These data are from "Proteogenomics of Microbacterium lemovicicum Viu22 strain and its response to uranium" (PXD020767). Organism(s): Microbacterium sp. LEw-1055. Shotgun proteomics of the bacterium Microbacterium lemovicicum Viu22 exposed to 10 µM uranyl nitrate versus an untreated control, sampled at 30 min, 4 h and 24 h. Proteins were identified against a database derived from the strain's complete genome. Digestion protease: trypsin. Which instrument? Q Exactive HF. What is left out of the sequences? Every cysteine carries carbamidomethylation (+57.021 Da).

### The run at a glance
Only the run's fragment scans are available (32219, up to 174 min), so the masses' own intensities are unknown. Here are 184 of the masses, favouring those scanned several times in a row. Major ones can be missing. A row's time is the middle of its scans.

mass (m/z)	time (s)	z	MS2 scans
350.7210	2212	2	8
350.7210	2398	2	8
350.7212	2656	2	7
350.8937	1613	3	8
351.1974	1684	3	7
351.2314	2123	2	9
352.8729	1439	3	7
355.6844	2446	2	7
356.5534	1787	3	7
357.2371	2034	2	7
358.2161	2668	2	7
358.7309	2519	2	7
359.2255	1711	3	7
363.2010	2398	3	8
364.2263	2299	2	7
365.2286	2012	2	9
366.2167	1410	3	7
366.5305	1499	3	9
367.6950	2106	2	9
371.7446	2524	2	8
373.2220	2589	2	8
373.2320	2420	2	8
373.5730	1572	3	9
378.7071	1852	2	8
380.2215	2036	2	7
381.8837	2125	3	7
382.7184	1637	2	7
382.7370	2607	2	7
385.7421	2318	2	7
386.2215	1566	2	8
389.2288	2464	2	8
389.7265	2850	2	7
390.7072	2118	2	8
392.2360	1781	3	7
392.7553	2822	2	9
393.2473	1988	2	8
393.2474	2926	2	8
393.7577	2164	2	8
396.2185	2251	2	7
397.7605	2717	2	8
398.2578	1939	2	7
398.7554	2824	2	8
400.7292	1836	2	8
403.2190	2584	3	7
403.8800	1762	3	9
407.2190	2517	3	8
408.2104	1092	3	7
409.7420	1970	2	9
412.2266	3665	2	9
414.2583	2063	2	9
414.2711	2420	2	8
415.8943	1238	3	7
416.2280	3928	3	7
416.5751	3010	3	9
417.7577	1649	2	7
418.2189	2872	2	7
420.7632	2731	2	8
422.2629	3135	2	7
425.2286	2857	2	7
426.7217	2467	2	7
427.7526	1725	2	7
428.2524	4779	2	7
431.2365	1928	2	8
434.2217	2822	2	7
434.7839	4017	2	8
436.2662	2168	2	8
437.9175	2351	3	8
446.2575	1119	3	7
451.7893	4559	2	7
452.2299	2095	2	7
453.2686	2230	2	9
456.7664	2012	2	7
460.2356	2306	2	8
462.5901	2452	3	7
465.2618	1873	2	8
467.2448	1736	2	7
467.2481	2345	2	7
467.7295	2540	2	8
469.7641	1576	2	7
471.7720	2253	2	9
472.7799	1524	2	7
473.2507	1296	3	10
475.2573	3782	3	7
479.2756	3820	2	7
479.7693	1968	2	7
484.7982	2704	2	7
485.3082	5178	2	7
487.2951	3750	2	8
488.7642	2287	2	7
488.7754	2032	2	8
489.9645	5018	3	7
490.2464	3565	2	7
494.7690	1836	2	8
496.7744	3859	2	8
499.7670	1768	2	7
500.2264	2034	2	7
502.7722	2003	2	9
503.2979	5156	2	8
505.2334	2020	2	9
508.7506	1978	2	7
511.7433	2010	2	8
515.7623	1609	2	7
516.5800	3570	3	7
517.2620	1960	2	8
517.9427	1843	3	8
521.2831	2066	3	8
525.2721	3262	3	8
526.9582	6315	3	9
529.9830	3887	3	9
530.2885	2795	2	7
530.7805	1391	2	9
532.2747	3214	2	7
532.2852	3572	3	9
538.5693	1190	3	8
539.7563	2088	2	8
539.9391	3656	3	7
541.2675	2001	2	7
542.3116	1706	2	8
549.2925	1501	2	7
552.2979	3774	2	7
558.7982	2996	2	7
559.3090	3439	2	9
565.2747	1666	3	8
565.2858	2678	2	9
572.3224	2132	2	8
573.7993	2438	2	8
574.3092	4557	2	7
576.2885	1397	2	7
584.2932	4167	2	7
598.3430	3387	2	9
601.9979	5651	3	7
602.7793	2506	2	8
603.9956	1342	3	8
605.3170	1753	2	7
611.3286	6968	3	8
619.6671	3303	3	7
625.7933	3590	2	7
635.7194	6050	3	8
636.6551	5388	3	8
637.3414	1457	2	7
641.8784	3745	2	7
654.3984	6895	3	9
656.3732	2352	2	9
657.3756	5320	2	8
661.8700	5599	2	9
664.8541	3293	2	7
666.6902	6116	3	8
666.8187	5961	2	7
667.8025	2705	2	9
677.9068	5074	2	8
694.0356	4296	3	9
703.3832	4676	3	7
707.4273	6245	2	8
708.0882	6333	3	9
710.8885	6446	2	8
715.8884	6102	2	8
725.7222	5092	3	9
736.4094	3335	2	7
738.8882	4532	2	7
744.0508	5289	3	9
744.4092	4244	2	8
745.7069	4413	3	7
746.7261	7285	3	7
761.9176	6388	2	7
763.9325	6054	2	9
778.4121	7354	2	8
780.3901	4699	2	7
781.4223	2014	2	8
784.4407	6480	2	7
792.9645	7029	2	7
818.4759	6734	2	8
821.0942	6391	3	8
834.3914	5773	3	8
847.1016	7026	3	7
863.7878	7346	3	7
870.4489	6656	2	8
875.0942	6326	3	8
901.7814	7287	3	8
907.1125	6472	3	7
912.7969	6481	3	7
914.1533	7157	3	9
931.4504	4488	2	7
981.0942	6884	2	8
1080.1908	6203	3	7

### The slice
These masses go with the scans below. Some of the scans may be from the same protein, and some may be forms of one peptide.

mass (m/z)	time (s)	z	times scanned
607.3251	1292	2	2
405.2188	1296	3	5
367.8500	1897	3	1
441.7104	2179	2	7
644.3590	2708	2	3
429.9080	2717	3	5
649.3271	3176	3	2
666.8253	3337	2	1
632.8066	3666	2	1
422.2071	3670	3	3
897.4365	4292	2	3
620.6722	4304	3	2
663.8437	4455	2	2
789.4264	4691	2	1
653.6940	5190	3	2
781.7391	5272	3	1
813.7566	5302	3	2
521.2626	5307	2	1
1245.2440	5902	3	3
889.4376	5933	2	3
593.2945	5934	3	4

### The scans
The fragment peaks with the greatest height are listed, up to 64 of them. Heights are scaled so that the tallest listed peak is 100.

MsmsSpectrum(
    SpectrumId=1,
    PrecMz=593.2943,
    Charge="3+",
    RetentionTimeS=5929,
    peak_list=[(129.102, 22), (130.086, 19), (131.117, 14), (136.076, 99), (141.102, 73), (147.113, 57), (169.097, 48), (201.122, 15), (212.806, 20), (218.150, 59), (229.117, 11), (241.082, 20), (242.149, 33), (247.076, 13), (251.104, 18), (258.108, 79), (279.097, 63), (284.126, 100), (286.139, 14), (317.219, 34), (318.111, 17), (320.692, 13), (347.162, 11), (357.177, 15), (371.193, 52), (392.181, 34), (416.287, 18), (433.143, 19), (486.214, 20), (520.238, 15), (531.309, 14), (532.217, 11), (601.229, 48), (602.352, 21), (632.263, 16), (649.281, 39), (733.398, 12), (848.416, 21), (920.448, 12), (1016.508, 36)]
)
Candidate: YDIQEIPADMADVVAK
Conf.: very strong
Explained peaks: internal PAD (284.126); Y immonium (136.076); internal QE (258.108); internal PA-CO (141.102); b2 (279.097); y2 (218.150); y1 (147.113); internal IQE (371.193); internal PADMAD (601.229); internal PA (169.097); b5 (649.281); y10 (1016.508); y3 (317.219); b3 (392.181); internal IQ (242.149); y1-H2O (129.102); y6 (602.352); y8 (848.416); y1-NH3 (130.086); a2 (251.104); y4 (416.287); internal ADM (318.111); b5-NH3 (632.263); b4 (520.238); y2-NH3 (201.122); internal DIQ (357.177); y5 (531.309); internal ADV (286.139); internal DM (247.076); y7 (733.398); internal DI (229.117)

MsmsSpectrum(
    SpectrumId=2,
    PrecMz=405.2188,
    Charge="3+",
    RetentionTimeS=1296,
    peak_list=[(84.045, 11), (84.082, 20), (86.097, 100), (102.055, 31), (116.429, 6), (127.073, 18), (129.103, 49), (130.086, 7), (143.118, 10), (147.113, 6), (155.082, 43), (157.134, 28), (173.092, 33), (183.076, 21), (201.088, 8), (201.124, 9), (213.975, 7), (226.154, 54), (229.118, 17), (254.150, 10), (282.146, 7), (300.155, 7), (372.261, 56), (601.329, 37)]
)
Candidate: EAVEALGGDPKK
Conf.: strong
Explained peaks: L/I immonium (86.097); y3 (372.261); internal PK (226.154); y1-H2O (129.103); y6 (601.329); a2 (173.092); a1 (102.055); b2-H2O (183.076); K-NH3 immonium (84.082); internal VE (229.118); E-H2O immonium (84.045); internal VE-CO (201.124); b2 (201.088); b3 (300.155); y1-NH3 (130.086); b3-H2O (282.146); y1 (147.113)

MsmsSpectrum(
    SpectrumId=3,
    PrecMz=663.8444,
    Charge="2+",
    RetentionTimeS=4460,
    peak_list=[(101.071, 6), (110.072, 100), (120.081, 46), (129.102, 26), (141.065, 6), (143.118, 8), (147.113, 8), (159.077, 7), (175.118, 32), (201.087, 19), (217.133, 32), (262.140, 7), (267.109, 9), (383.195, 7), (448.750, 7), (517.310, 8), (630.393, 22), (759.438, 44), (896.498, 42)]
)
Candidate: ADPFHELTQLR
Conf.: very strong
Explained peaks: H immonium (110.072); F immonium (120.081); y6 (759.438); y7 (896.498); y1 (175.118); y5 (630.393); internal HE (267.109); y4 (517.310); a2 (159.077); y7++ (448.750); Q immonium (101.071)

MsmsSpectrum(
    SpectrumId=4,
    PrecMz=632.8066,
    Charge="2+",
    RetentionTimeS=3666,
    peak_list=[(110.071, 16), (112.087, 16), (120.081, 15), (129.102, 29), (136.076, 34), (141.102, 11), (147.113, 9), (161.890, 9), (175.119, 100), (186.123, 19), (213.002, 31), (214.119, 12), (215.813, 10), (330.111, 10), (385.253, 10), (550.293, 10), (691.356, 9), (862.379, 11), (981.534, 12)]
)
Candidate: GDRAWEFIDR
Conf.: strong
Explained peaks: y1 (175.119); R-NH3 immonium (112.087); F immonium (120.081); b7 (862.379); y4 (550.293)

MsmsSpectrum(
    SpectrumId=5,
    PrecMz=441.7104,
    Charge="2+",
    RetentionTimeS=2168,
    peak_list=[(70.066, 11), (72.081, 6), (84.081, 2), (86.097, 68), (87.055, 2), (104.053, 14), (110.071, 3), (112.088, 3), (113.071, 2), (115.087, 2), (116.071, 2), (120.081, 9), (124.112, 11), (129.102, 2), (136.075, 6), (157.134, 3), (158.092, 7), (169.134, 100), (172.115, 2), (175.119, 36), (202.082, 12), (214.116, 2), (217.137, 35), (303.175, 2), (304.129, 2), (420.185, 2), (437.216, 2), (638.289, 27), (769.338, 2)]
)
Candidate: LMSNFDR
Conf.: strong
Explained peaks: L/I immonium (86.097); y1 (175.119); a2 (217.137); y5 (638.289); M immonium (104.053); internal SN (202.082); F immonium (120.081); y1-NH3 (158.092); R-NH3 immonium (112.088); y3 (437.216); y3-NH3 (420.185); y6 (769.338); N immonium (87.055)

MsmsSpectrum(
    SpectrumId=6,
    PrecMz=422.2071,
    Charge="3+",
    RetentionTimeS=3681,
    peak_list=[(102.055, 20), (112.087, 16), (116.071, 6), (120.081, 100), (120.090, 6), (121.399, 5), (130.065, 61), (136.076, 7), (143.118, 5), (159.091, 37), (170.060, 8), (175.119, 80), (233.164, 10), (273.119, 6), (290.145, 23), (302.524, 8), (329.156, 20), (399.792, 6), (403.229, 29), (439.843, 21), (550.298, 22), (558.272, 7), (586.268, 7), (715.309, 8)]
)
Candidate: GDRAWEFIDR
Conf.: very strong
Explained peaks: F immonium (120.081); y1 (175.119); W immonium (159.091); y3 (403.229); y2 (290.145); y4 (550.298); b3 (329.156); E immonium (102.055); R-NH3 immonium (112.087); b6 (715.309); a5 (558.272); b5 (586.268); y2-NH3 (273.119)

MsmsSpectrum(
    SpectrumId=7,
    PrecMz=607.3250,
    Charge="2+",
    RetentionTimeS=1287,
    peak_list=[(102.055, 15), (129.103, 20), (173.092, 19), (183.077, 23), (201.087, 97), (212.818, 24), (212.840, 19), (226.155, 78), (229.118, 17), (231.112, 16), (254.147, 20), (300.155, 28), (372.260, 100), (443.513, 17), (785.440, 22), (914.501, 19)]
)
The same neutral mass as scan 2, in a different charge state and at about the same time. Recurring here: that scan's b2, b3 and y3.
Candidate: EAVEALGGDPKK
Conf.: strong
Explained peaks: y3 (372.260); b2 (201.087); internal PK (226.155); b3 (300.155); b2-H2O (183.077); y1-H2O (129.103); a2 (173.092); internal VE (229.118); a1 (102.055)

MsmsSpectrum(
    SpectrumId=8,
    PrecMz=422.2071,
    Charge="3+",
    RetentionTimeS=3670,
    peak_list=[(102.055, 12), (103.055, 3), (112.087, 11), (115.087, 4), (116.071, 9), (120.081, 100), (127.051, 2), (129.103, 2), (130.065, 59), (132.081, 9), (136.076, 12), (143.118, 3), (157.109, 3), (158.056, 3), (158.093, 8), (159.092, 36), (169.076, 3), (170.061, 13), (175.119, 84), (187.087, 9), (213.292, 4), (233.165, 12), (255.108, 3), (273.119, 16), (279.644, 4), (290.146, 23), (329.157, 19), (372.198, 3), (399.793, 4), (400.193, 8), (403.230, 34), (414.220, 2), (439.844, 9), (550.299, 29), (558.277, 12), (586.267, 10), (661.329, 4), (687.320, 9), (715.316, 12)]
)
The same precursor as scan 6 and at about the same time. Shared peaks include scan 6's b3, b5, b6, y1, y2, y3 and y4.
Candidate: GDRAWEFIDR
Conf.: very strong
Explained peaks: F immonium (120.081); y1 (175.119); W immonium (159.092); y3 (403.230); y4 (550.299); y2 (290.146); b3 (329.157); y2-NH3 (273.119); E immonium (102.055); a5 (558.277); b6 (715.316); R-NH3 immonium (112.087); b5 (586.267); a6 (687.320); y1-NH3 (158.093); b4 (400.193); y5-H2O (661.329); a4 (372.198); y1-H2O (157.109)

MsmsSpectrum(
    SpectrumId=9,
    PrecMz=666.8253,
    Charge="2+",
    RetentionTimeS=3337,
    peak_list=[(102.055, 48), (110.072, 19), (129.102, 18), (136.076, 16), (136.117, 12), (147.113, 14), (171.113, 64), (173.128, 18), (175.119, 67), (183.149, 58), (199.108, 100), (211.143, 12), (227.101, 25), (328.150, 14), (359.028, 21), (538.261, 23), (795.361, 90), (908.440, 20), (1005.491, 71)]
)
Candidate: TPEPIGAETFDR
Conf.: very strong
Explained peaks: b2 (199.108); y7 (795.361); y9 (1005.491); y1 (175.119); a2 (171.113); internal PI-CO (183.149); E immonium (102.055); internal PE (227.101); y4 (538.261); y8 (908.440); b3 (328.150); internal PI (211.143)

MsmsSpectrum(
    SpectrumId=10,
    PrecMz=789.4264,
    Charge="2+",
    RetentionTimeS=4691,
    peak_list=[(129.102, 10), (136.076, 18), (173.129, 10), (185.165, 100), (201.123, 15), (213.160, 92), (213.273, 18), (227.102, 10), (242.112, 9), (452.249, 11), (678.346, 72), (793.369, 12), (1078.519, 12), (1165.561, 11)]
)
Candidate: VIVTSATIDPESFAK
Conf.: strong
Explained peaks: a2 (185.165); b2 (213.160); y6 (678.346); y2-NH3 (201.123); y7 (793.369); y11 (1165.561); y4 (452.249); y1-H2O (129.102); internal PE (227.102)

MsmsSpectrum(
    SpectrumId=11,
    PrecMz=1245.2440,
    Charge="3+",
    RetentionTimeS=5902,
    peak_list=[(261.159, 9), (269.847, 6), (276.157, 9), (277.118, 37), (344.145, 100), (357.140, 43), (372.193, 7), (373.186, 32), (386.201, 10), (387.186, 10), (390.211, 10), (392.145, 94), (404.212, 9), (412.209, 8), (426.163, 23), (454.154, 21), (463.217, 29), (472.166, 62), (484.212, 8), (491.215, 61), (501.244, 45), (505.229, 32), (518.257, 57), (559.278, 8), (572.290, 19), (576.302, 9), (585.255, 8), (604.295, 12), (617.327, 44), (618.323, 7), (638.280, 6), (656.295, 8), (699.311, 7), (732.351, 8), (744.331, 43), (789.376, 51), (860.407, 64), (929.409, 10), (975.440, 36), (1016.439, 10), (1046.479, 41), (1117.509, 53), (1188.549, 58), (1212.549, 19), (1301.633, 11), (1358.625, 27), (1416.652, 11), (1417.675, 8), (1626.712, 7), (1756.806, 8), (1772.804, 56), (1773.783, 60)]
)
Candidate: VDEFIPQFQAGDGQSLTQPGSDDIAAADAGDVNQEK
Conf.: strong
Explained peaks: b3 (344.145); internal DEF (392.145); y8 (860.407); internal PGSDD (472.166); b4 (491.215); y12 (1188.549); y4 (518.257); y18 (1772.804); y11 (1117.509); y7 (789.376); internal PQFQ (501.244); y5 (617.327); internal PGSD (357.140); y10 (1046.479); internal EF (277.118); y9 (975.440); internal PQF (373.186); internal DEFI (505.229); a4 (463.217); b5 (604.295); y14 (1416.652); y13 (1301.633); y3-NH3 (387.186); y3-H2O (386.201); y3 (404.212); internal FI (261.159); y2 (276.157); a5 (576.302); internal PGSDDI (585.255); y6 (732.351)

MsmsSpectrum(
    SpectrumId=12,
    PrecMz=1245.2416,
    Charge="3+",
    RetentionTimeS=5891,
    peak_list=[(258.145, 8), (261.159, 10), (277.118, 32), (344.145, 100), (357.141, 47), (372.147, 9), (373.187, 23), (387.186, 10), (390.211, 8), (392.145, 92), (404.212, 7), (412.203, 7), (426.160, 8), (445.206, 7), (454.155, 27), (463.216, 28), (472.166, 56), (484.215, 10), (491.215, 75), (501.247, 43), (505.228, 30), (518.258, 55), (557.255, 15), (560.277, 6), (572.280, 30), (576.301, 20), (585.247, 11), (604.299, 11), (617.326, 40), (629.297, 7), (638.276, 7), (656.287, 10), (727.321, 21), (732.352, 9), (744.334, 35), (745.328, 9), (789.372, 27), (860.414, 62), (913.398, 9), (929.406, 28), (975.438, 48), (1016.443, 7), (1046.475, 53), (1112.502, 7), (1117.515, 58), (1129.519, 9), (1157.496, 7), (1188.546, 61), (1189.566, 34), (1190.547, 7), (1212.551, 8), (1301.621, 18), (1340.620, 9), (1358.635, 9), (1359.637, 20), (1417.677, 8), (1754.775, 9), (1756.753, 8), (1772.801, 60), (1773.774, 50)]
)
The same precursor as scan 11 and at about the same time. The peaks in common include scan 11's y7, y8, y9, y10, y11, y12, y13 and y18.
Candidate: VDEFIPQFQAGDGQSLTQPGSDDIAAADAGDVNQEK
Conf.: strong
Explained peaks: b3 (344.145); internal DEF (392.145); b4 (491.215); y8 (860.414); y12 (1188.546); y18 (1772.801); y11 (1117.515); internal PGSDD (472.166); y4 (518.258); y10 (1046.475); y9 (975.438); internal PGSD (357.141); internal PQFQ (501.247); y5 (617.326); internal EF (277.118); internal DEFI (505.228); internal PQFQA (572.280); a4 (463.216); y7 (789.372); internal PQF (373.187); a5 (576.301); y13 (1301.621); b5 (604.299); y3-NH3 (387.186); internal FI (261.159); y18-H2O (1754.775); y6 (732.352); y2-H2O (258.145); y3 (404.212)

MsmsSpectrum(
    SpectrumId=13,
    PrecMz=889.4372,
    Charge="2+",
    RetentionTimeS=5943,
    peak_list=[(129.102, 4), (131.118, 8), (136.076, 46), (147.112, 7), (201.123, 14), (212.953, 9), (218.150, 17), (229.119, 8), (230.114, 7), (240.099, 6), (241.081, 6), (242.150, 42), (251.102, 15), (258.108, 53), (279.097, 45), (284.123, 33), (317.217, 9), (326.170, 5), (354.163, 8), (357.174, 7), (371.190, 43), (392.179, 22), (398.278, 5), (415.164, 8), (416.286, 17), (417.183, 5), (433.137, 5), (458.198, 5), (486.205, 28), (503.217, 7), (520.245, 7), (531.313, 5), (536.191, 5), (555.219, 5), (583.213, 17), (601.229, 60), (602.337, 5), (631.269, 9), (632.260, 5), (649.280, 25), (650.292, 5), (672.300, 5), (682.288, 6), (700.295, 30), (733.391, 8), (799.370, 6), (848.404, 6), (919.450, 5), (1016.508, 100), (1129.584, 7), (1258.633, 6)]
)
The same neutral mass as scan 1, in a different charge state and at about the same time. Shared peaks include that scan's y1, y2, y3, y4, y5, y7, y8 and y10.
Candidate: YDIQEIPADMADVVAK
Conf.: very strong
Explained peaks: y10 (1016.508); internal PADMAD (601.229); internal QE (258.108); Y immonium (136.076); b2 (279.097); internal IQE (371.190); internal IQ (242.150); internal PAD (284.123); b5 (649.280); b3 (392.179); y4 (416.286); y2 (218.150); a2 (251.102); y2-NH3 (201.123); y3 (317.217); b5-H2O (631.269); internal DI (229.119); internal PADM (415.164); y7 (733.391); b4 (520.245); internal DIQ (357.174); y11 (1129.584); y1 (147.112); internal QE-CO (230.114); b4-NH3 (503.217); internal QE-H2O (240.099); y8 (848.404); y12 (1258.633); b5-NH3 (632.260); y9 (919.450); internal DMAD (433.137); y4-H2O (398.278); y5 (531.313); y1-H2O (129.102)

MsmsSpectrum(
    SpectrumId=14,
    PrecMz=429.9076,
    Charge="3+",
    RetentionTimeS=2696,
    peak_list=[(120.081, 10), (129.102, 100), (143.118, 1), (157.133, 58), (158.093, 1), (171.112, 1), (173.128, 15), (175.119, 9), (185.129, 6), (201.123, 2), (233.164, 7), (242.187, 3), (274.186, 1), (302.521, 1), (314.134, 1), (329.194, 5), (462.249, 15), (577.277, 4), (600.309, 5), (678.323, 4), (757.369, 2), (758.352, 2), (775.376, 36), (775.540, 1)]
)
Candidate: AISLKPTDGMVR
Conf.: very strong
Explained peaks: a2 (157.133); y7 (775.376); internal IS-CO (173.128); y4 (462.249); y1 (175.119); b2 (185.129); y6 (678.323); y5 (577.277); internal LK (242.187); y7-H2O (757.369); y7-NH3 (758.352); internal IS (201.123); internal PTD (314.134); y1-NH3 (158.093); y2 (274.186)

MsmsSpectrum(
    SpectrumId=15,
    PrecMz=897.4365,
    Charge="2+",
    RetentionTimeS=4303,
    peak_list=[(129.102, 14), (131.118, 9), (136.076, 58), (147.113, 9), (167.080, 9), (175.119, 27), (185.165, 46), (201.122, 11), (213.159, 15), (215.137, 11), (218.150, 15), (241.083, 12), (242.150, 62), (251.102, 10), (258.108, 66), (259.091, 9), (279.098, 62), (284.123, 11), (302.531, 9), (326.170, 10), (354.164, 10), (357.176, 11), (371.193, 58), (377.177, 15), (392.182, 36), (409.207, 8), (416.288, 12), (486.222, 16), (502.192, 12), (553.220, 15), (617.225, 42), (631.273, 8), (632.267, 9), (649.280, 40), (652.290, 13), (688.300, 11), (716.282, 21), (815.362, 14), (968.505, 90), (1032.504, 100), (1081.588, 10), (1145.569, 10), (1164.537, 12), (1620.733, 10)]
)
Relative to scan 1, the neutral mass is about 16.00 Da heavier. The peaks in common include that scan's b2, b3, b5, y1, y2 and y4. Shifted by that mass: scan 1's y10 to 1032.504.
Candidate: YDIQEIPADM[+15.9949]ADVVAK
Conf.: strong
Explained peaks: y10 (1032.504); y10-CH4SO (968.505); b2 (279.098); Y immonium (136.076); internal IQE (371.193); internal PADM[+15.9949]AD (617.225); b5 (649.280); b3 (392.182); internal DIQE (486.222); y2 (218.150); y1-H2O (129.102); internal PADM[+15.9949]A (502.192); y4 (416.288); internal DIQ (357.176); y2-NH3 (201.122); internal PAD (284.123); a2 (251.102); y11-CH4SO (1081.588); y1 (147.113); b5-H2O (631.273)

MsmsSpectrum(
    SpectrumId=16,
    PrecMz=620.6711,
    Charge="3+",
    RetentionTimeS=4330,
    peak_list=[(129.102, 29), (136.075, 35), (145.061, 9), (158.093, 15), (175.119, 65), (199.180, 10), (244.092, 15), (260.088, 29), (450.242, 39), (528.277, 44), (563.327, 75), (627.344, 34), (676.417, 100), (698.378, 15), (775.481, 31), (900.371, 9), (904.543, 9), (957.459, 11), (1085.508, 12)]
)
Candidate: KGDGAVVASGDQVLIQFR
Conf.: very strong
Explained peaks: y5 (676.417); y4 (563.327); y1 (175.119); b6 (528.277); y3 (450.242); b7 (627.344); y6 (775.481); internal SGD (260.088); y1-NH3 (158.093); internal DQ (244.092); b8 (698.378); b12 (1085.508); b11 (957.459); internal SG (145.061)

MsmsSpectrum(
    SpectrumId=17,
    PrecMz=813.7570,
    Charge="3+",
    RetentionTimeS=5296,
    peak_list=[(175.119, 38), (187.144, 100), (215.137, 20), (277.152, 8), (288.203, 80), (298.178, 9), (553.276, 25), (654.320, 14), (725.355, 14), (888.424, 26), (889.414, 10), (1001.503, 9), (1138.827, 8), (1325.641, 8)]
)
Candidate: TITLGSGAVHETSALIYATGSAYR
Conf.: strong
Explained peaks: a2 (187.144); y1 (175.119); y8 (888.424); y5 (553.276); b2 (215.137); y6 (654.320); y7 (725.355); b3-H2O (298.178); y9 (1001.503); internal IY (277.152)

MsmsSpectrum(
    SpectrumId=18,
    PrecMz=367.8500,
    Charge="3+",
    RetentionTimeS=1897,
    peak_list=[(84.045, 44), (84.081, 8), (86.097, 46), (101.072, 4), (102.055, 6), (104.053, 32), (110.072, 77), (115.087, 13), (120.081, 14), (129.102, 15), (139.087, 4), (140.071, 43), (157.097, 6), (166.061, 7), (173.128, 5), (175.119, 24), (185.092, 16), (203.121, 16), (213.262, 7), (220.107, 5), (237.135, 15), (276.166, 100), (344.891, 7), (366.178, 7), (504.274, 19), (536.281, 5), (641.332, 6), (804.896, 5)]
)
Candidate: ETMVHLDTR
Conf.: strong
Explained peaks: y2 (276.166); H immonium (110.072); L/I immonium (86.097); E-H2O immonium (84.045); M immonium (104.053); y1 (175.119); y4 (504.274); internal VH (237.135); internal HLD (366.178); a1 (102.055); y5 (641.332)

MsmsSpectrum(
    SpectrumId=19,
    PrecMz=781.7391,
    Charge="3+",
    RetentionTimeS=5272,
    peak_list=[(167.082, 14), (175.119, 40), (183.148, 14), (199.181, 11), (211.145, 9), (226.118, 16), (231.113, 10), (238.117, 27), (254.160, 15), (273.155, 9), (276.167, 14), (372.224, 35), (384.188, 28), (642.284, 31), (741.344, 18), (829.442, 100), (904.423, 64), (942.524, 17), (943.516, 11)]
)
Candidate: RPSADDVYPSAQLLPLVDETR at M+1
Conf.: strong
Explained peaks: y7 (829.442); b8 (904.423); y1 (175.119); b6 (642.284); internal PSAQ (384.188); b7 (741.344); y8 (942.524); b2 (254.160); internal LP-CO (183.148); y2 (276.167); internal LP (211.145)

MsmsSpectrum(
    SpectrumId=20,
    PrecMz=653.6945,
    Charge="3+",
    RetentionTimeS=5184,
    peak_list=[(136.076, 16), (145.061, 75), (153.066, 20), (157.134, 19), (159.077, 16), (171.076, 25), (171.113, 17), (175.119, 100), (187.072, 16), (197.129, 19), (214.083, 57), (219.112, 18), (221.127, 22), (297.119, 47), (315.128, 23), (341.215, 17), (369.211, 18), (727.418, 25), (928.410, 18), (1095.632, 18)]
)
Candidate: SGSTFALSLPTGLPAEVRR
Conf.: weak
Explained peaks: y1 (175.119); b2 (145.061); b3-H2O (214.083); y6 (727.418); b4-H2O (315.128); internal FA (219.112); internal LPTG (369.211); y10 (1095.632); internal GL (171.113); internal TG (159.077)

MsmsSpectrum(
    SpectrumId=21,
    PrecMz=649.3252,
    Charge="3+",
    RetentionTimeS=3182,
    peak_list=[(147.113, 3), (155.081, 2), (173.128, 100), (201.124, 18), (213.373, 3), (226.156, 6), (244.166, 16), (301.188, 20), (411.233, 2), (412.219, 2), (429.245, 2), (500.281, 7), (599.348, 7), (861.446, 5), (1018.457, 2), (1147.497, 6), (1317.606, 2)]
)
Candidate: SLEENQRVEFDVAQGPK
Conf.: very strong
Explained peaks: a2 (173.128); y3 (301.188); b2 (201.124); y2 (244.166); y6 (599.348); y5 (500.281); y2-H2O (226.156); y8 (861.446); y1 (147.113); y4 (429.245); y4-NH3 (412.219); internal GP (155.081); y4-H2O (411.233)

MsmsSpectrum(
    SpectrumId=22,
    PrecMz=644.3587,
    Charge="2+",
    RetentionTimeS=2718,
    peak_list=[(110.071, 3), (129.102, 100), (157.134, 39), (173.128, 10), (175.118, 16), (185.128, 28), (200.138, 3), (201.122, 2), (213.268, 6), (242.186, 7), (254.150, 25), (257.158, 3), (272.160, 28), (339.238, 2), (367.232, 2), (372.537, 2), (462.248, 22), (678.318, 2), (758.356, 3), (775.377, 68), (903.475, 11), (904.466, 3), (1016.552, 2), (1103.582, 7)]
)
Same neutral mass as scan 14, in a different charge state and at about the same time. The peaks in common include that scan's b2, y1, y4, y6 and y7.
Candidate: AISLKPTDGMVR
Conf.: very strong
Explained peaks: y7 (775.377); a2 (157.134); b3 (272.160); b2 (185.128); b3-H2O (254.150); y4 (462.248); y1 (175.118); y8 (903.475); internal IS-CO (173.128); internal LK (242.186); y10 (1103.582); y7-NH3 (758.356); y2-NH3 (257.158); y6 (678.318); internal IS (201.122); y9 (1016.552); internal LKP (339.238); b4-H2O (367.232)

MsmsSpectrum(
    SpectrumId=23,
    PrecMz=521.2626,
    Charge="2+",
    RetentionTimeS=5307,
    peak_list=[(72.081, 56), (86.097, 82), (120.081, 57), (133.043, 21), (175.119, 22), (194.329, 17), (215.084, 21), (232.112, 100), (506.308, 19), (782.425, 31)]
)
Candidate: CVFELFAR
Conf.: strong
Explained peaks: a2 (232.112); L/I immonium (86.097); F immonium (120.081); V immonium (72.081); y6 (782.425); y1 (175.119); a1 (133.043); y4 (506.308)

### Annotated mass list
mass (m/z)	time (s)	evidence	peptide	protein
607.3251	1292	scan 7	EAVEALGGDPKK	-
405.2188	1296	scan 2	EAVEALGGDPKK	-
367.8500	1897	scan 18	ETMVHLDTR	-
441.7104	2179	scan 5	LMSNFDR	-
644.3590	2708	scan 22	AISLKPTDGMVR	-
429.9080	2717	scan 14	AISLKPTDGMVR	-
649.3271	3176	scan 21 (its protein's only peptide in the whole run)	SLEENQRVEFDVAQGPK	Cold-shock protein (A0ACD4B6E2) (rests on one peptide)
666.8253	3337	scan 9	TPEPIGAETFDR	-
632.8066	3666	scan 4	GDRAWEFIDR	-
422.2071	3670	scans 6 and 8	GDRAWEFIDR	-
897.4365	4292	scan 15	YDIQEIPADM[+15.9949]ADVVAK	-
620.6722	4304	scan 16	KGDGAVVASGDQVLIQFR	-
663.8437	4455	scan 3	ADPFHELTQLR	-
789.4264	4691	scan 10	VIVTSATIDPESFAK	-
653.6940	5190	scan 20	SGSTFALSLPTGLPAEVRR (uncertain)	-
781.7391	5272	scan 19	RPSADDVYPSAQLLPLVDETR at M+1	-
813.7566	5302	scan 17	TITLGSGAVHETSALIYATGSAYR	-
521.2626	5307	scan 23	CVFELFAR	-
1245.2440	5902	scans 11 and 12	VDEFIPQFQAGDGQSLTQPGSDDIAAADAGDVNQEK	-
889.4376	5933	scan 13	YDIQEIPADMADVVAK	-
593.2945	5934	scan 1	YDIQEIPADMADVVAK	-